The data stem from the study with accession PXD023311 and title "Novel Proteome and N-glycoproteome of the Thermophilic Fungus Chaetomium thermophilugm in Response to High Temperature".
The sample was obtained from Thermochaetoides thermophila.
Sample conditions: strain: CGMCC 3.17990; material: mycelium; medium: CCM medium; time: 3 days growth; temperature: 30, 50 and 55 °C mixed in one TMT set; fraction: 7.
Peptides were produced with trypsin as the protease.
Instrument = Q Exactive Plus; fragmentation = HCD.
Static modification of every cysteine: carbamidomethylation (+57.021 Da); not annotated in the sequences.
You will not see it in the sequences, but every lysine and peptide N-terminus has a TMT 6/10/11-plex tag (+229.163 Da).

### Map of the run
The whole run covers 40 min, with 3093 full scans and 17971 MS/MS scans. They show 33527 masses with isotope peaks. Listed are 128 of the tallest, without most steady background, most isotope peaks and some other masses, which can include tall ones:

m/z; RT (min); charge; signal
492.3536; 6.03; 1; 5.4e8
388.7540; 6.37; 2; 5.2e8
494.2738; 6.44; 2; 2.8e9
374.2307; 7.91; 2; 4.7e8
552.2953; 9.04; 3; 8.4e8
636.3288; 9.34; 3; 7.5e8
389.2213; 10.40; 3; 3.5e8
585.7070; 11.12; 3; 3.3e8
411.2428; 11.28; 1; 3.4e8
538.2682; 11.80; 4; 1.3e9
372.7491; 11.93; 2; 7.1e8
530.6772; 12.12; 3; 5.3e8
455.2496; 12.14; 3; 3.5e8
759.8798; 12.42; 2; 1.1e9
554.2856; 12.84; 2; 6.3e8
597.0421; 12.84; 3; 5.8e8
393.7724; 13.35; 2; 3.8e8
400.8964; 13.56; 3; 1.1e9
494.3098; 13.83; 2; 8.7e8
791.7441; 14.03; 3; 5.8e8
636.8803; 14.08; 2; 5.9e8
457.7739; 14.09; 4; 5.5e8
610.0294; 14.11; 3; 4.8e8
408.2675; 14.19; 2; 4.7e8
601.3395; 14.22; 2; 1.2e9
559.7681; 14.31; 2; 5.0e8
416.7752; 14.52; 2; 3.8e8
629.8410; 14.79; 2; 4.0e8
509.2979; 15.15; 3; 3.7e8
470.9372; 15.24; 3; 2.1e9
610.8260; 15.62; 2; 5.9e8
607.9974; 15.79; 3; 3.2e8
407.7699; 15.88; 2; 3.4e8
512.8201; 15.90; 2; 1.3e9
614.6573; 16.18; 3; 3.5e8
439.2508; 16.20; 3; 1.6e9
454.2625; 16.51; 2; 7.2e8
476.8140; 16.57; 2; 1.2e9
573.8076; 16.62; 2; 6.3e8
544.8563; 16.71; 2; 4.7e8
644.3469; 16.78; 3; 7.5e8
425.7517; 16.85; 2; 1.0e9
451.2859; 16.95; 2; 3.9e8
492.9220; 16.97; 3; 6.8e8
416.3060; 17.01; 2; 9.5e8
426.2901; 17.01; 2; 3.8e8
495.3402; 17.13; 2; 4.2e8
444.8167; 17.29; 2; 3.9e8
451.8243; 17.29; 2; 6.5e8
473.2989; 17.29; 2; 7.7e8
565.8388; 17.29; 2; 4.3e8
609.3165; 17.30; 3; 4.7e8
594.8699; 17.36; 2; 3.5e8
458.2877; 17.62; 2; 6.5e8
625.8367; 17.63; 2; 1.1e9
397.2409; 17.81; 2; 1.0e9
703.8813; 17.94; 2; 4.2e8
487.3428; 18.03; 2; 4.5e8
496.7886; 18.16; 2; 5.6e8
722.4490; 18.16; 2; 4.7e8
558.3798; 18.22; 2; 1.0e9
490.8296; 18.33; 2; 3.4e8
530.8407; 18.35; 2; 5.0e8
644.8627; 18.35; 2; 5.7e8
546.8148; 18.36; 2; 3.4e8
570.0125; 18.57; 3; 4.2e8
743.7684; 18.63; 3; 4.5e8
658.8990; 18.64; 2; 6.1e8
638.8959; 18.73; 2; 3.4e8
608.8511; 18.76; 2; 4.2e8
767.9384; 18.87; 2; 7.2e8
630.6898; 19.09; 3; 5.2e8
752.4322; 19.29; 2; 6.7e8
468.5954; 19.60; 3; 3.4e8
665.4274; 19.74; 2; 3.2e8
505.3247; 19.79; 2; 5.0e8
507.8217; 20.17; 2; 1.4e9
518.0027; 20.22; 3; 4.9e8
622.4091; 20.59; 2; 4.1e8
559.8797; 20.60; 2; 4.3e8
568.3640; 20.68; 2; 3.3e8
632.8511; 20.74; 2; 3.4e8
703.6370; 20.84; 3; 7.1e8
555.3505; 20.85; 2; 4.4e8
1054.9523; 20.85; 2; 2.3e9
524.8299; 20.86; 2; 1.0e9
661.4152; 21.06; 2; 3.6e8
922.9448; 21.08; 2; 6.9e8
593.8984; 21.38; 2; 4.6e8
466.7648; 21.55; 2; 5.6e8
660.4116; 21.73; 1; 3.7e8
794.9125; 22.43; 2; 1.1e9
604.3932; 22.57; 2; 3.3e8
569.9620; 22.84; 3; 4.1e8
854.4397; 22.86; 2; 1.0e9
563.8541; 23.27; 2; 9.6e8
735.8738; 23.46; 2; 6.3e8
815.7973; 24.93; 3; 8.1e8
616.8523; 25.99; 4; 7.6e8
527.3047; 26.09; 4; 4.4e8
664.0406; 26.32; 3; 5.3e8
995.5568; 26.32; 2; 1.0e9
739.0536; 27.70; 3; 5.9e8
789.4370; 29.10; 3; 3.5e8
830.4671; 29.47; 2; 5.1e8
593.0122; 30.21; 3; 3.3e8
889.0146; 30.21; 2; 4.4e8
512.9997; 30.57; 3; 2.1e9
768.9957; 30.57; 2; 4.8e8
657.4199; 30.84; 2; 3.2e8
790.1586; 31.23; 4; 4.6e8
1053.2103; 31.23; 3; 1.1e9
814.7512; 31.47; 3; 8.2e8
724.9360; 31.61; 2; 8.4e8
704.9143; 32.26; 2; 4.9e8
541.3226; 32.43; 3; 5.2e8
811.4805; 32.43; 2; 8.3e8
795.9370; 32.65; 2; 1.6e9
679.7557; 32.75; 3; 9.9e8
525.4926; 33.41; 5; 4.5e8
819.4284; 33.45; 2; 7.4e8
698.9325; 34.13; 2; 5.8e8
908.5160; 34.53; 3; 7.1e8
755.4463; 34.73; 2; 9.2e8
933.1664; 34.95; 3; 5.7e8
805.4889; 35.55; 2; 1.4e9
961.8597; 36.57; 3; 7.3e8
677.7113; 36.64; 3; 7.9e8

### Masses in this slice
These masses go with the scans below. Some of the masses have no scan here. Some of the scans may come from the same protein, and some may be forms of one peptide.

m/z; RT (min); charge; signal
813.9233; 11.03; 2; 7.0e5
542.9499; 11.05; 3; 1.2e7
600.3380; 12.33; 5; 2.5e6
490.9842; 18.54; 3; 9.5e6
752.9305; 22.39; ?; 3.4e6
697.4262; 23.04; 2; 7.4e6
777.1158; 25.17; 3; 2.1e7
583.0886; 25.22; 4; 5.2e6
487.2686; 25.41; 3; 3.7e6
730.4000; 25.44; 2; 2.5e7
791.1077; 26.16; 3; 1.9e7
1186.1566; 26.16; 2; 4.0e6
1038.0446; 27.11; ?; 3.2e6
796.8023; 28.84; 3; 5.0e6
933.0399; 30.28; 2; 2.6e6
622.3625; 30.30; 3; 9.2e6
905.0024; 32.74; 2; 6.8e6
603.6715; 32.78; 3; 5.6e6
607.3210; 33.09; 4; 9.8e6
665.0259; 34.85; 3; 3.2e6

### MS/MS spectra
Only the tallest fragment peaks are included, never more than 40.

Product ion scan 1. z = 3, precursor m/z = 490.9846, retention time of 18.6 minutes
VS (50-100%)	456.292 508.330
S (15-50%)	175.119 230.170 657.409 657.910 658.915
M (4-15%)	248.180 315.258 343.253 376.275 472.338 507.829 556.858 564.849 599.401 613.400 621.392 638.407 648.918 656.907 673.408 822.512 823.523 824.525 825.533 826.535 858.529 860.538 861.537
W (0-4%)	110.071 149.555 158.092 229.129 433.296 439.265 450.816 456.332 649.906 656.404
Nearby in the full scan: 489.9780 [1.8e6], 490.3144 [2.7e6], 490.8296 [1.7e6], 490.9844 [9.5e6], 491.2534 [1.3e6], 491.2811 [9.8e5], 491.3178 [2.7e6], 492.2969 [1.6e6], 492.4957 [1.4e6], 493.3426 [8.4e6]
Peak annotations: 158.092 = y1-NH3+; 175.119 = y1+; 229.129 = y2-NH3+; 230.170 = cleaved tag; 315.258 = a1+; 343.253 = b1+; 439.265 = y4-NH3+; 450.816 = b4++; 456.292 = y4+; 456.332 = b2+; 508.330 = b5++; 556.858 = b6++; 564.849 = y8++; 613.400 = b7++; 648.918 = b8++; 673.408 = internal LSKD
Likeliest peptide: ILSKDPIAR
Confidence: 99%
Alternatives: -

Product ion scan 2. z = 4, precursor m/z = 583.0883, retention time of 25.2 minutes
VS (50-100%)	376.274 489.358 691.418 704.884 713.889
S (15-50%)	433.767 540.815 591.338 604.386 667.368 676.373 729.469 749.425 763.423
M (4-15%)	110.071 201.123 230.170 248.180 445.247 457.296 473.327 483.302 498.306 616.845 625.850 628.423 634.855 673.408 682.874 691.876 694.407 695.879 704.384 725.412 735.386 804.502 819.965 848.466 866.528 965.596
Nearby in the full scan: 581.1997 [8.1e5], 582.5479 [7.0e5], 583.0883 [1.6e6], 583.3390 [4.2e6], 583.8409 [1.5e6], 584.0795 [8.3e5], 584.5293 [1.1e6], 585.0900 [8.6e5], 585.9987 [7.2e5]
Peak annotations: 110.071 = imm H; 201.123 = internal LS; 230.170 = cleaved tag; 376.274 = y1+; 433.767 = b6++; 483.302 = b7++; 489.358 = y2+; 540.815 = b8++; 591.338 = b9++; 604.386 = y3+; 616.845 = y10-NH3++; 625.850 = b10-H2O++; 628.423 = b4+; 634.855 = b10++; 673.408 = y4-H2O+; 676.373 = b11-H2O++; 682.874 = y11++; 691.418 = y4+; 704.884 = b12-H2O++; 713.889 = b12++; 729.469 = b5+; 763.423 = b13++; 804.502 = y5+; 819.965 = b14++; 866.528 = b6+; 965.596 = b7+
Likeliest peptide: AITITHVDTSTGVLSDIK
Confidence: 99%
Alternatives: -

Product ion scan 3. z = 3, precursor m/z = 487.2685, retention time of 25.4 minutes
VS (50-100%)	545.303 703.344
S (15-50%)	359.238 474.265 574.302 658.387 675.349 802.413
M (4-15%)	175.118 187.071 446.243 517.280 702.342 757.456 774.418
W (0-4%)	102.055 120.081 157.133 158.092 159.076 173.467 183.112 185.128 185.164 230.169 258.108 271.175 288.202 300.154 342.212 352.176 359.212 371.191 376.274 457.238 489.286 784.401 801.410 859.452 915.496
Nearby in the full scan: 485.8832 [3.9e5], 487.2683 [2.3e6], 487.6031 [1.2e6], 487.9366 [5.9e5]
Peak annotations: 102.055 = imm E; 157.133 = internal LA-CO; 158.092 = y1-NH3+; 159.076 = internal SA; 175.118 = y1+; 185.128 = internal LA; 187.071 = internal GE; 230.169 = cleaved tag; 258.108 = internal AGE; 271.175 = y2-NH3+; 288.202 = y2+; 300.154 = internal LAD; 342.212 = y3-NH3+; 359.212 = b1+; 359.238 = y3+; 371.191 = internal LADA; 446.243 = b2+; 457.238 = y4-NH3+; 474.265 = y4+; 489.286 = a3+; 517.280 = b3+; 545.303 = y5+; 574.302 = b4+; 658.387 = y6+; 675.349 = a5+; 703.344 = b5+; 757.456 = y7+; 774.418 = a6+; 784.401 = b6-H2O+; 802.413 = b6+; 915.496 = b7+
Likeliest peptide: ESAGEVLADAIR
Confidence: 99%
Alternatives: -

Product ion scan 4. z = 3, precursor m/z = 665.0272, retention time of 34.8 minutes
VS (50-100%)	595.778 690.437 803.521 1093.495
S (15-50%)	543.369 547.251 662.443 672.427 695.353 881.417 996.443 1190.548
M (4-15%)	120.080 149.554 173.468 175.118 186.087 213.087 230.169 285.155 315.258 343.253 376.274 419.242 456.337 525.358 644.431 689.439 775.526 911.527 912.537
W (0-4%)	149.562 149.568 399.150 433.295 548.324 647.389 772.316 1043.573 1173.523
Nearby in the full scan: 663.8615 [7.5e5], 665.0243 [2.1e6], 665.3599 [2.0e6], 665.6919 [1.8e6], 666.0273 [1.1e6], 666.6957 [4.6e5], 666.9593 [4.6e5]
Peak annotations: 120.080 = imm F; 175.118 = y1+; 213.087 = internal PD; 230.169 = cleaved tag; 315.258 = a1+; 343.253 = b1+; 399.150 = internal PDGE; 419.242 = y3+; 456.337 = b2+; 525.358 = b3-H2O+; 543.369 = b3+; 547.251 = y9++; 595.778 = y10++; 662.443 = a4+; 672.427 = b4-H2O+; 690.437 = b4+; 695.353 = y5+; 775.526 = a5+; 803.521 = b5+; 881.417 = y7+; 996.443 = y8+; 1093.495 = y9+; 1173.523 = y10-NH3+; 1190.548 = y10+
Likeliest peptide: IISFIPPDGEFELMR
Confidence: 99%
Alternatives: -

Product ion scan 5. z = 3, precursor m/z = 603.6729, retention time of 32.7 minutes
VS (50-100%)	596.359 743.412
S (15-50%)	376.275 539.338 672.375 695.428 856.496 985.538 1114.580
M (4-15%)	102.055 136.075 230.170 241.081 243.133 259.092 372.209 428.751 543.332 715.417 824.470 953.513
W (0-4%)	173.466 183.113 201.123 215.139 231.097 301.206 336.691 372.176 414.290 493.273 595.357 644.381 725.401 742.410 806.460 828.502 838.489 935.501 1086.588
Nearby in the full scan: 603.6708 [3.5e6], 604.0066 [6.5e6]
Peak annotations: 102.055 = imm E; 136.075 = imm Y; 215.139 = internal LE-CO; 230.170 = cleaved tag; 231.097 = internal EE-CO; 241.081 = internal EE-H2O; 243.133 = internal LE; 259.092 = internal EE; 301.206 = b1+; 372.176 = internal LEE; 376.275 = y1+; 414.290 = b2+; 539.338 = y2+; 543.332 = b3+; 596.359 = y3+; 644.381 = a4+; 672.375 = b4+; 695.428 = y4+; 715.417 = a5+; 725.401 = b5-H2O+; 743.412 = b5+; 806.460 = y5-H2O+; 824.470 = y5+; 828.502 = a6+; 838.489 = b6-H2O+; 856.496 = b6+; 935.501 = y6-H2O+; 953.513 = y6+; 985.538 = b7+; 1086.588 = a8+; 1114.580 = b8+
Likeliest peptide: ALEEALEEVGYK
Confidence: 99%
Alternatives: -

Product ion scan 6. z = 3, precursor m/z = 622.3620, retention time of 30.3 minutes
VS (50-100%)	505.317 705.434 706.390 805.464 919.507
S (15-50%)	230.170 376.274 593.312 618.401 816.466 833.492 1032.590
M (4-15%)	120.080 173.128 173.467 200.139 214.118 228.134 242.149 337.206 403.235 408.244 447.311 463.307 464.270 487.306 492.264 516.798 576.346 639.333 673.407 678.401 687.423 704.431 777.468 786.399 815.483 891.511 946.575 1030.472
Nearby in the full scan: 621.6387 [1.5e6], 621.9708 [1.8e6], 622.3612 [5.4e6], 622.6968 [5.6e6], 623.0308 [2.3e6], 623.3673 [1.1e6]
Peak annotations: 200.139 = internal NL-CO; 214.118 = internal VN; 228.134 = internal NL; 230.170 = cleaved tag; 242.149 = internal LQ; 376.274 = y1+; 408.244 = y5-H2O++; 464.270 = b2+; 487.306 = y2-H2O+; 505.317 = y2+; 593.312 = b3+; 618.401 = y3+; 678.401 = a4+; 687.423 = y4-H2O+; 705.434 = y4+; 706.390 = b4+; 777.468 = a5+; 805.464 = b5+; 815.483 = y5-H2O+; 816.466 = y5-NH3+; 833.492 = y5+; 891.511 = a6+; 919.507 = b6+; 946.575 = y6+; 1032.590 = b7+
Likeliest peptide: YAELVNLQSLEK
Confidence: 99%
Alternatives: -

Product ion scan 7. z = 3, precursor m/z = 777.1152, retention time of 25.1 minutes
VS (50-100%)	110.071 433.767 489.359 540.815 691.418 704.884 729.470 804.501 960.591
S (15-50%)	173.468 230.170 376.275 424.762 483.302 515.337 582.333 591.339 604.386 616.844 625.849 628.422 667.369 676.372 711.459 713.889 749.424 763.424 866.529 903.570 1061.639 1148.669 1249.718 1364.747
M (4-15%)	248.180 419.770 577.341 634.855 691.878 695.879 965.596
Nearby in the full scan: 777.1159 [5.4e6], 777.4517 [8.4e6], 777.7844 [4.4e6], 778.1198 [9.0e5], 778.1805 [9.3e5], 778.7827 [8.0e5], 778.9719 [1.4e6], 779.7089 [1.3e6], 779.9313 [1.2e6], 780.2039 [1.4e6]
Same neutral mass as scan 2, at another charge and at about the same time. The peaks in common include that scan's b10++, b12++, b13++, y1+, y2+, y3+, y4+ and y5+.
Peak annotations: 110.071 = imm H; 230.170 = cleaved tag; 376.275 = y1+; 424.762 = b6-H2O++; 433.767 = b6++; 483.302 = b7++; 489.359 = y2+; 515.337 = b3+; 540.815 = b8++; 582.333 = b9-H2O++; 591.339 = b9++; 604.386 = y3+; 616.844 = y10-NH3++; 625.849 = b10-H2O++; 628.422 = b4+; 634.855 = b10++; 676.372 = b11-H2O++; 691.418 = y4+; 704.884 = b12-H2O++; 711.459 = b5-H2O+; 713.889 = b12++; 729.470 = b5+; 763.424 = b13++; 804.501 = y5+; 866.529 = b6+; 903.570 = y6+; 960.591 = y7+; 965.596 = b7+; 1061.639 = y8+; 1148.669 = y9+; 1249.718 = y10+; 1364.747 = y11+
Likeliest peptide: AITITHVDTSTGVLSDIK
Confidence: 99%
Alternatives: -

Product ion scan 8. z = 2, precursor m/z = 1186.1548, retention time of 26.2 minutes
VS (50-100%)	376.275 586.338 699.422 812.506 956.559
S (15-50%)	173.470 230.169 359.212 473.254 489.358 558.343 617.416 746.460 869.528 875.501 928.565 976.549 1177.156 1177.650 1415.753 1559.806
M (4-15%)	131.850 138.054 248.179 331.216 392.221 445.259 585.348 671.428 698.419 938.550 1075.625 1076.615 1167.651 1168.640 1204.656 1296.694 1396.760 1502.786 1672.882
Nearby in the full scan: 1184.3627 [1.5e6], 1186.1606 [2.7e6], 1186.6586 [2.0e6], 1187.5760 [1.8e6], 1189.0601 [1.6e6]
Peak annotations: 230.169 = cleaved tag; 331.216 = a1+; 359.212 = b1+; 376.275 = y1+; 445.259 = a2+; 473.254 = b2+; 489.358 = y2+; 558.343 = a3+; 586.338 = b3+; 617.416 = y3+; 671.428 = a4+; 699.422 = b4+; 746.460 = y4+; 812.506 = b5+; 869.528 = b6+; 875.501 = y5+; 928.565 = a7+; 938.550 = b7-H2O+; 956.559 = b7+; 976.549 = y6+; 1075.625 = y7+; 1167.651 = b9+; 1177.156 = parent-H2O++; 1177.650 = parent-NH3++; 1204.656 = y8+; 1296.694 = b10+; 1415.753 = y10+; 1502.786 = y11+; 1559.806 = y12+; 1672.882 = y13+
Likeliest peptide: ENILLGSPNEVTEEQIK
Confidence: 99%
Alternatives: -

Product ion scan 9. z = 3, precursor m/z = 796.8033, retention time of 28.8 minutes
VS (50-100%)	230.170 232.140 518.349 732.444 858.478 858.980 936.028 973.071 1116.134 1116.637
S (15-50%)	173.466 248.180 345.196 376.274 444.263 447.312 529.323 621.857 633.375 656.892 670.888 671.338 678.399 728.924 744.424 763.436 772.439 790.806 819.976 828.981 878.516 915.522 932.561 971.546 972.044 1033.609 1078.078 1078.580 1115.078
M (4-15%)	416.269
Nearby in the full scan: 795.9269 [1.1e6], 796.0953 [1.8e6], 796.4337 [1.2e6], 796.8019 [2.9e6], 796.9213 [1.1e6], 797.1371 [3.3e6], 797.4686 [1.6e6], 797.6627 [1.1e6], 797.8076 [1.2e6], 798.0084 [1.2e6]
Peak annotations: 230.170 = cleaved tag; 345.196 = b1+; 376.274 = y1+; 416.269 = a2+; 444.263 = b2+; 447.312 = y2+; 518.349 = y3+; 621.857 = b7++; 633.375 = y4+; 678.399 = b8++; 728.924 = b9++; 732.444 = y5+; 763.436 = b10-H2O++; 772.439 = b10++; 819.976 = b11-H2O++; 828.981 = b11++; 878.516 = b12++; 932.561 = y7+; 936.028 = b13++; 971.546 = b14++; 972.044 = b14++ 13C; 973.071 = y14++; 1033.609 = y8+
Likeliest peptide: DVPSKQEITSIVDAAK
Confidence: 99%
Alternatives: -

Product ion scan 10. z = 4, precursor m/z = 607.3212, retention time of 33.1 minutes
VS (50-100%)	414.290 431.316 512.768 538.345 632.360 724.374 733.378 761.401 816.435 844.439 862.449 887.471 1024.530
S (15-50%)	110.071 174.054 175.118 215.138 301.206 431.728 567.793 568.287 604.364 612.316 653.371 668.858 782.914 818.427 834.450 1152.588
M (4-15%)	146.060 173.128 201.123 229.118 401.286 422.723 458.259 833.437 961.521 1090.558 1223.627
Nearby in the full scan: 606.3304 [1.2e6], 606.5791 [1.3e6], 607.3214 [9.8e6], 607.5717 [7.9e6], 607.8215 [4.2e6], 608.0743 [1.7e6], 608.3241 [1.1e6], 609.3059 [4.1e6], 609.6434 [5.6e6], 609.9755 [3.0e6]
Peak annotations: -
Likeliest peptide: unassigned

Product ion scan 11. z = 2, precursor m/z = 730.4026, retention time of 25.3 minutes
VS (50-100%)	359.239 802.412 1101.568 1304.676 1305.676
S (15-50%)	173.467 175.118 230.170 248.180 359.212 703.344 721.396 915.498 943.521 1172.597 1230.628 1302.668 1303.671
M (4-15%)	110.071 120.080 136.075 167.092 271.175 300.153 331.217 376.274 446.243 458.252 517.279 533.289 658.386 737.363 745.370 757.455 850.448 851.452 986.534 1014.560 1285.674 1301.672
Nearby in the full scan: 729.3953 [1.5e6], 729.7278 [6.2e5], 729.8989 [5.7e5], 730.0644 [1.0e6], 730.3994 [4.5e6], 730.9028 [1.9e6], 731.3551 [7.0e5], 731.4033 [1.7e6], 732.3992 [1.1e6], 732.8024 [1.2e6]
Same neutral mass as scan 3, at another charge and at about the same time. The peaks in common include that scan's b3+, b5+, b6+, b7+, y1+, y3+, y6+ and y7+.
Peak annotations: 175.118 = y1+; 230.170 = cleaved tag; 271.175 = y2-NH3+; 300.153 = internal LAD; 331.217 = a1+; 359.212 = b1+; 359.239 = y3+; 446.243 = b2+; 517.279 = b3+; 658.386 = y6+; 703.344 = b5+; 721.396 = parent-H2O++; 757.455 = y7+; 802.412 = b6+; 915.498 = b7+; 943.521 = y9+; 986.534 = b8+; 1014.560 = y10+; 1101.568 = b9+; 1172.597 = b10+; 1285.674 = b11+
Likeliest peptide: ESAGEVLADAIR
Confidence: 99%
Alternatives: -

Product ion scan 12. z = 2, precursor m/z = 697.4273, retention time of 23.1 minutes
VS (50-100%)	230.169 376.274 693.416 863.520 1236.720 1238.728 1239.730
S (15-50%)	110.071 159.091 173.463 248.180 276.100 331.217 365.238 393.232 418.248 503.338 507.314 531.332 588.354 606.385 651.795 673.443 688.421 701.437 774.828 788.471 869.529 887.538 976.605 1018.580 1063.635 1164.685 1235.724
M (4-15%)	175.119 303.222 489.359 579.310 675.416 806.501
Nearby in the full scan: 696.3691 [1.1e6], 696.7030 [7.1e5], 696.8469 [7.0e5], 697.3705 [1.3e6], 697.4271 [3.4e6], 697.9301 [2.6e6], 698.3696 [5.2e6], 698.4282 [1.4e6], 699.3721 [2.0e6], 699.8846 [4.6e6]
Peak annotations: 230.169 = cleaved tag; 303.222 = a1+; 331.217 = b1+; 376.274 = y1+; 418.248 = b2+; 503.338 = a3+; 507.314 = y2+; 531.332 = b3+; 588.354 = b4+; 606.385 = y3+; 673.443 = a5+; 688.421 = parent-H2O++; 693.416 = y4+; 701.437 = b5+; 788.471 = b6+; 806.501 = y5+; 863.520 = y6+; 869.529 = b7-H2O+; 887.538 = b7+; 976.605 = y7+; 1018.580 = b8+; 1063.635 = y8+
Likeliest peptide: TSIGISVMK
Confidence: 99%
Alternatives: -

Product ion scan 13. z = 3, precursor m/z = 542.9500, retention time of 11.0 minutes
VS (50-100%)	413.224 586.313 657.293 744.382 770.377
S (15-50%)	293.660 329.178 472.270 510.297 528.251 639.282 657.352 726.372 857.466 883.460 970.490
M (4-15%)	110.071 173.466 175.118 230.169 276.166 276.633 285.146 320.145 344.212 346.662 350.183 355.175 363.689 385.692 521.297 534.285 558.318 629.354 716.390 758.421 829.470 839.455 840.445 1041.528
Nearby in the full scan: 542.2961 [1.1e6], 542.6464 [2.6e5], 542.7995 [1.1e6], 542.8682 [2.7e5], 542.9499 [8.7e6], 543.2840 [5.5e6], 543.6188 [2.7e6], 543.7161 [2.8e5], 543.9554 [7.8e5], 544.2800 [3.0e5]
Peak annotations: 110.071 = imm H; 175.118 = y1+; 230.169 = cleaved tag; 276.166 = y2+; 320.145 = y5-H2O++; 344.212 = b1+; 385.692 = y6++; 413.224 = y3+; 472.270 = b2+; 528.251 = y4+; 558.318 = a3+; 586.313 = b3+; 629.354 = a4+; 639.282 = y5-H2O+; 657.293 = y5+; 657.352 = b4+; 716.390 = a5+; 726.372 = b5-H2O+; 744.382 = b5+; 770.377 = y6+; 829.470 = a6+; 839.455 = b6-H2O+; 840.445 = b6-NH3+; 857.466 = b6+; 883.460 = y7+; 970.490 = y8+; 1041.528 = y9+
Likeliest peptide: NQNASLIEDHTR
Confidence: 99%
Alternatives: -

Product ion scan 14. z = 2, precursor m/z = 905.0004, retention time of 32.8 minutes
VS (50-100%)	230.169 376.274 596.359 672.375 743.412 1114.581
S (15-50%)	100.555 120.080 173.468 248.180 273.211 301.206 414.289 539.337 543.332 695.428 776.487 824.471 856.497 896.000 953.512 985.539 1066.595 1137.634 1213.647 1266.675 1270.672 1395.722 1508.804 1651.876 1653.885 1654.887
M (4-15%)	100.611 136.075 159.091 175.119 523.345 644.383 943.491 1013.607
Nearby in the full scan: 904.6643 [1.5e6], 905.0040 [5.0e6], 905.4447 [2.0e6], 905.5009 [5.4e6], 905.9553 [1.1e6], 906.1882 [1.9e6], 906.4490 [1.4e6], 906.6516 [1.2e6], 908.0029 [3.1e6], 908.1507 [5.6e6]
Same neutral mass as scan 5, in a different charge state and at about the same time. Shared peaks include scan 5's b7+, b8+, y1+, y2+, y3+, y4+, y5+ and y6+.
Peak annotations: 136.075 = imm Y; 230.169 = cleaved tag; 273.211 = a1+; 301.206 = b1+; 376.274 = y1+; 414.289 = b2+; 539.337 = y2+; 543.332 = b3+; 596.359 = y3+; 644.383 = a4+; 672.375 = b4+; 695.428 = y4+; 743.412 = b5+; 824.471 = y5+; 856.497 = b6+; 896.000 = parent-H2O++; 953.512 = y6+; 985.539 = b7+; 1066.595 = y7+; 1114.581 = b8+; 1137.634 = y8+; 1213.647 = b9+; 1266.675 = y9+; 1270.672 = b10+; 1395.722 = y10+; 1508.804 = y11+
Likeliest peptide: ALEEALEEVGYK
Confidence: 99%
Alternatives: -

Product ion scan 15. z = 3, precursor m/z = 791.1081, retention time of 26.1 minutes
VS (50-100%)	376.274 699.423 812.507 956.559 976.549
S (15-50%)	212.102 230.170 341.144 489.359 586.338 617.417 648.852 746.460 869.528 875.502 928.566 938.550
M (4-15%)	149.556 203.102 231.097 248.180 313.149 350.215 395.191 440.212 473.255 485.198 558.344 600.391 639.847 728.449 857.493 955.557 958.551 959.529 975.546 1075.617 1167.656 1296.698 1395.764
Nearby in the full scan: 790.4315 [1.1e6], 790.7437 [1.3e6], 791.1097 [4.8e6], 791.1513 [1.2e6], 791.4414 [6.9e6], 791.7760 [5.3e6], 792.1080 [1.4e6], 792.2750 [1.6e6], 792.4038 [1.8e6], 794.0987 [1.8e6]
The same neutral mass as scan 8, in a different charge state and at about the same time. Shared peaks include scan 8's b10+, y1+, y2+, y3+, y4+, y5+, y6+ and y7+.
Peak annotations: 203.102 = internal TE-CO; 212.102 = internal PN; 230.170 = cleaved tag; 231.097 = internal TE; 341.144 = internal PNE; 376.274 = y1+; 440.212 = internal PNEV; 473.255 = b2+; 489.359 = y2+; 558.344 = a3+; 586.338 = b3+; 600.391 = y3-NH3+; 617.417 = y3+; 699.423 = b4+; 728.449 = y4-H2O+; 746.460 = y4+; 812.507 = b5+; 857.493 = y5-H2O+; 869.528 = b6+; 875.502 = y5+; 928.566 = a7+; 938.550 = b7-H2O+; 956.559 = b7+; 959.529 = y6-NH3+; 976.549 = y6+; 1075.617 = y7+; 1167.656 = b9+; 1296.698 = b10+; 1395.764 = b11+
Likeliest peptide: ENILLGSPNEVTEEQIK
Confidence: 99%
Alternatives: -

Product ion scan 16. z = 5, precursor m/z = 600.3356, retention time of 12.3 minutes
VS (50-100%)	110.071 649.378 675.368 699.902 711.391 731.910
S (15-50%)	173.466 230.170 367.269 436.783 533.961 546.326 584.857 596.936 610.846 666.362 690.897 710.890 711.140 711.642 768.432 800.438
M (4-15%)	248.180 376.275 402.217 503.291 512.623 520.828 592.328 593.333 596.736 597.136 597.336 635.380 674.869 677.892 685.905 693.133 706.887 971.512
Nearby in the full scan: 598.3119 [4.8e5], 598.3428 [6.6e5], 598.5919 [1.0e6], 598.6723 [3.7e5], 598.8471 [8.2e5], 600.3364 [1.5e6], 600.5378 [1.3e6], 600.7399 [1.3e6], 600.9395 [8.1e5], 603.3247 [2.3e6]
Peak annotations: 110.071 = imm H; 230.170 = cleaved tag; 367.269 = y2++; 376.275 = y1+; 402.217 = b2+; 436.783 = b4++; 512.623 = b10+++; 520.828 = b6++; 533.961 = y9+++; 546.326 = y5++; 584.857 = b7++; 593.333 = b12+++; 596.736 = parent-H2O^5; 596.936 = parent-NH3^5; 597.136 = parent-NH3^5 13C; 597.336 = parent-NH3^5 13C2; 610.846 = y6++; 649.378 = b8++; 666.362 = y7-H2O++; 675.368 = y7++; 690.897 = b9-H2O++; 699.902 = b9++; 731.910 = y8++; 768.432 = b10++; 800.438 = y9++
Likeliest peptide: GDLKPAQETHIEENEDKK
Confidence: 99%
Alternatives: -

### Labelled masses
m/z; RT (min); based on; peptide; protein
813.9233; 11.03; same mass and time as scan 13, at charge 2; NQNASLIEDHTR; TOG domain-containing protein (G0S3A7)
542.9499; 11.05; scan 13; NQNASLIEDHTR; TOG domain-containing protein (G0S3A7)
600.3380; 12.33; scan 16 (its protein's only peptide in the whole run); GDLKPAQETHIEENEDKK; Indoleamine 2,3-dioxygenase-like protein (G0SFY8) (rests on one peptide)
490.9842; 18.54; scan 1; ILSKDPIAR; DNA-directed RNA polymerases I, II, and III subunit RPABC1 (G0S3P6)
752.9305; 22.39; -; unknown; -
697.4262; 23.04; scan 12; TSIGISVMK; DNA-directed RNA polymerases I, II, and III subunit RPABC1 (G0S3P6)
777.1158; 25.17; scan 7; AITITHVDTSTGVLSDIK; alanine--glyoxylate transaminase (G0RZB6)
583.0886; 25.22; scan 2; AITITHVDTSTGVLSDIK; alanine--glyoxylate transaminase (G0RZB6)
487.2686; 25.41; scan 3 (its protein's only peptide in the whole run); ESAGEVLADAIR; Sulfite reductase [NADPH] flavoprotein component-like protein (G0S8T8) (rests on one peptide)
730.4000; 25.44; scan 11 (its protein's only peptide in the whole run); ESAGEVLADAIR; Sulfite reductase [NADPH] flavoprotein component-like protein (G0S8T8) (rests on one peptide)
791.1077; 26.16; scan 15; ENILLGSPNEVTEEQIK; Mating factor A secretion protein STE6-like protein (G0S617)
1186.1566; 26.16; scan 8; ENILLGSPNEVTEEQIK; Mating factor A secretion protein STE6-like protein (G0S617)
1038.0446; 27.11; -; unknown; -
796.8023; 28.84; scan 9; DVPSKQEITSIVDAAK; TOG domain-containing protein (G0S3A7)
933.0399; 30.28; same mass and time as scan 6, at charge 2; YAELVNLQSLEK; Mating factor A secretion protein STE6-like protein (G0S617)
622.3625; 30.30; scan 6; YAELVNLQSLEK; Mating factor A secretion protein STE6-like protein (G0S617)
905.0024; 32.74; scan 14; ALEEALEEVGYK; alanine--glyoxylate transaminase (G0RZB6)
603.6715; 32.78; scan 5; ALEEALEEVGYK; alanine--glyoxylate transaminase (G0RZB6)
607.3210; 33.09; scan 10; unknown; -
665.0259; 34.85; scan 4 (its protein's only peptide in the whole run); IISFIPPDGEFELMR; AP-1 complex subunit mu-1-like protein (G0SD26) (rests on one peptide)

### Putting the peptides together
- Scans 1 and 12: 2 peptides of DNA-directed RNA polymerases I, II, and III subunit RPABC1 (CTHT_0030140, G0S3P6, Chaetomium thermophilum). These scans cover residues 104-112 and 197-205 of its 547 residues.
- Scans 2, 5, 7 and 14: 2 peptides of alanine--glyoxylate transaminase (CTHT_0002380, G0RZB6, Chaetomium thermophilum). These scans cover residues 249-266 and 484-495 of its 497 residues.
- Scans 6, 8 and 15: 2 peptides of Mating factor A secretion protein STE6-like protein (CTHT_0025690, G0S617, Chaetomium thermophilum). These scans cover residues 1202-1218 and 1339-1350 of its 1351 residues.
- Scans 9 and 13: 2 peptides of TOG domain-containing protein (CTHT_0020330, G0S3A7, Chaetomium thermophilum). These scans cover residues 435-450 and 695-706 of its 929 residues.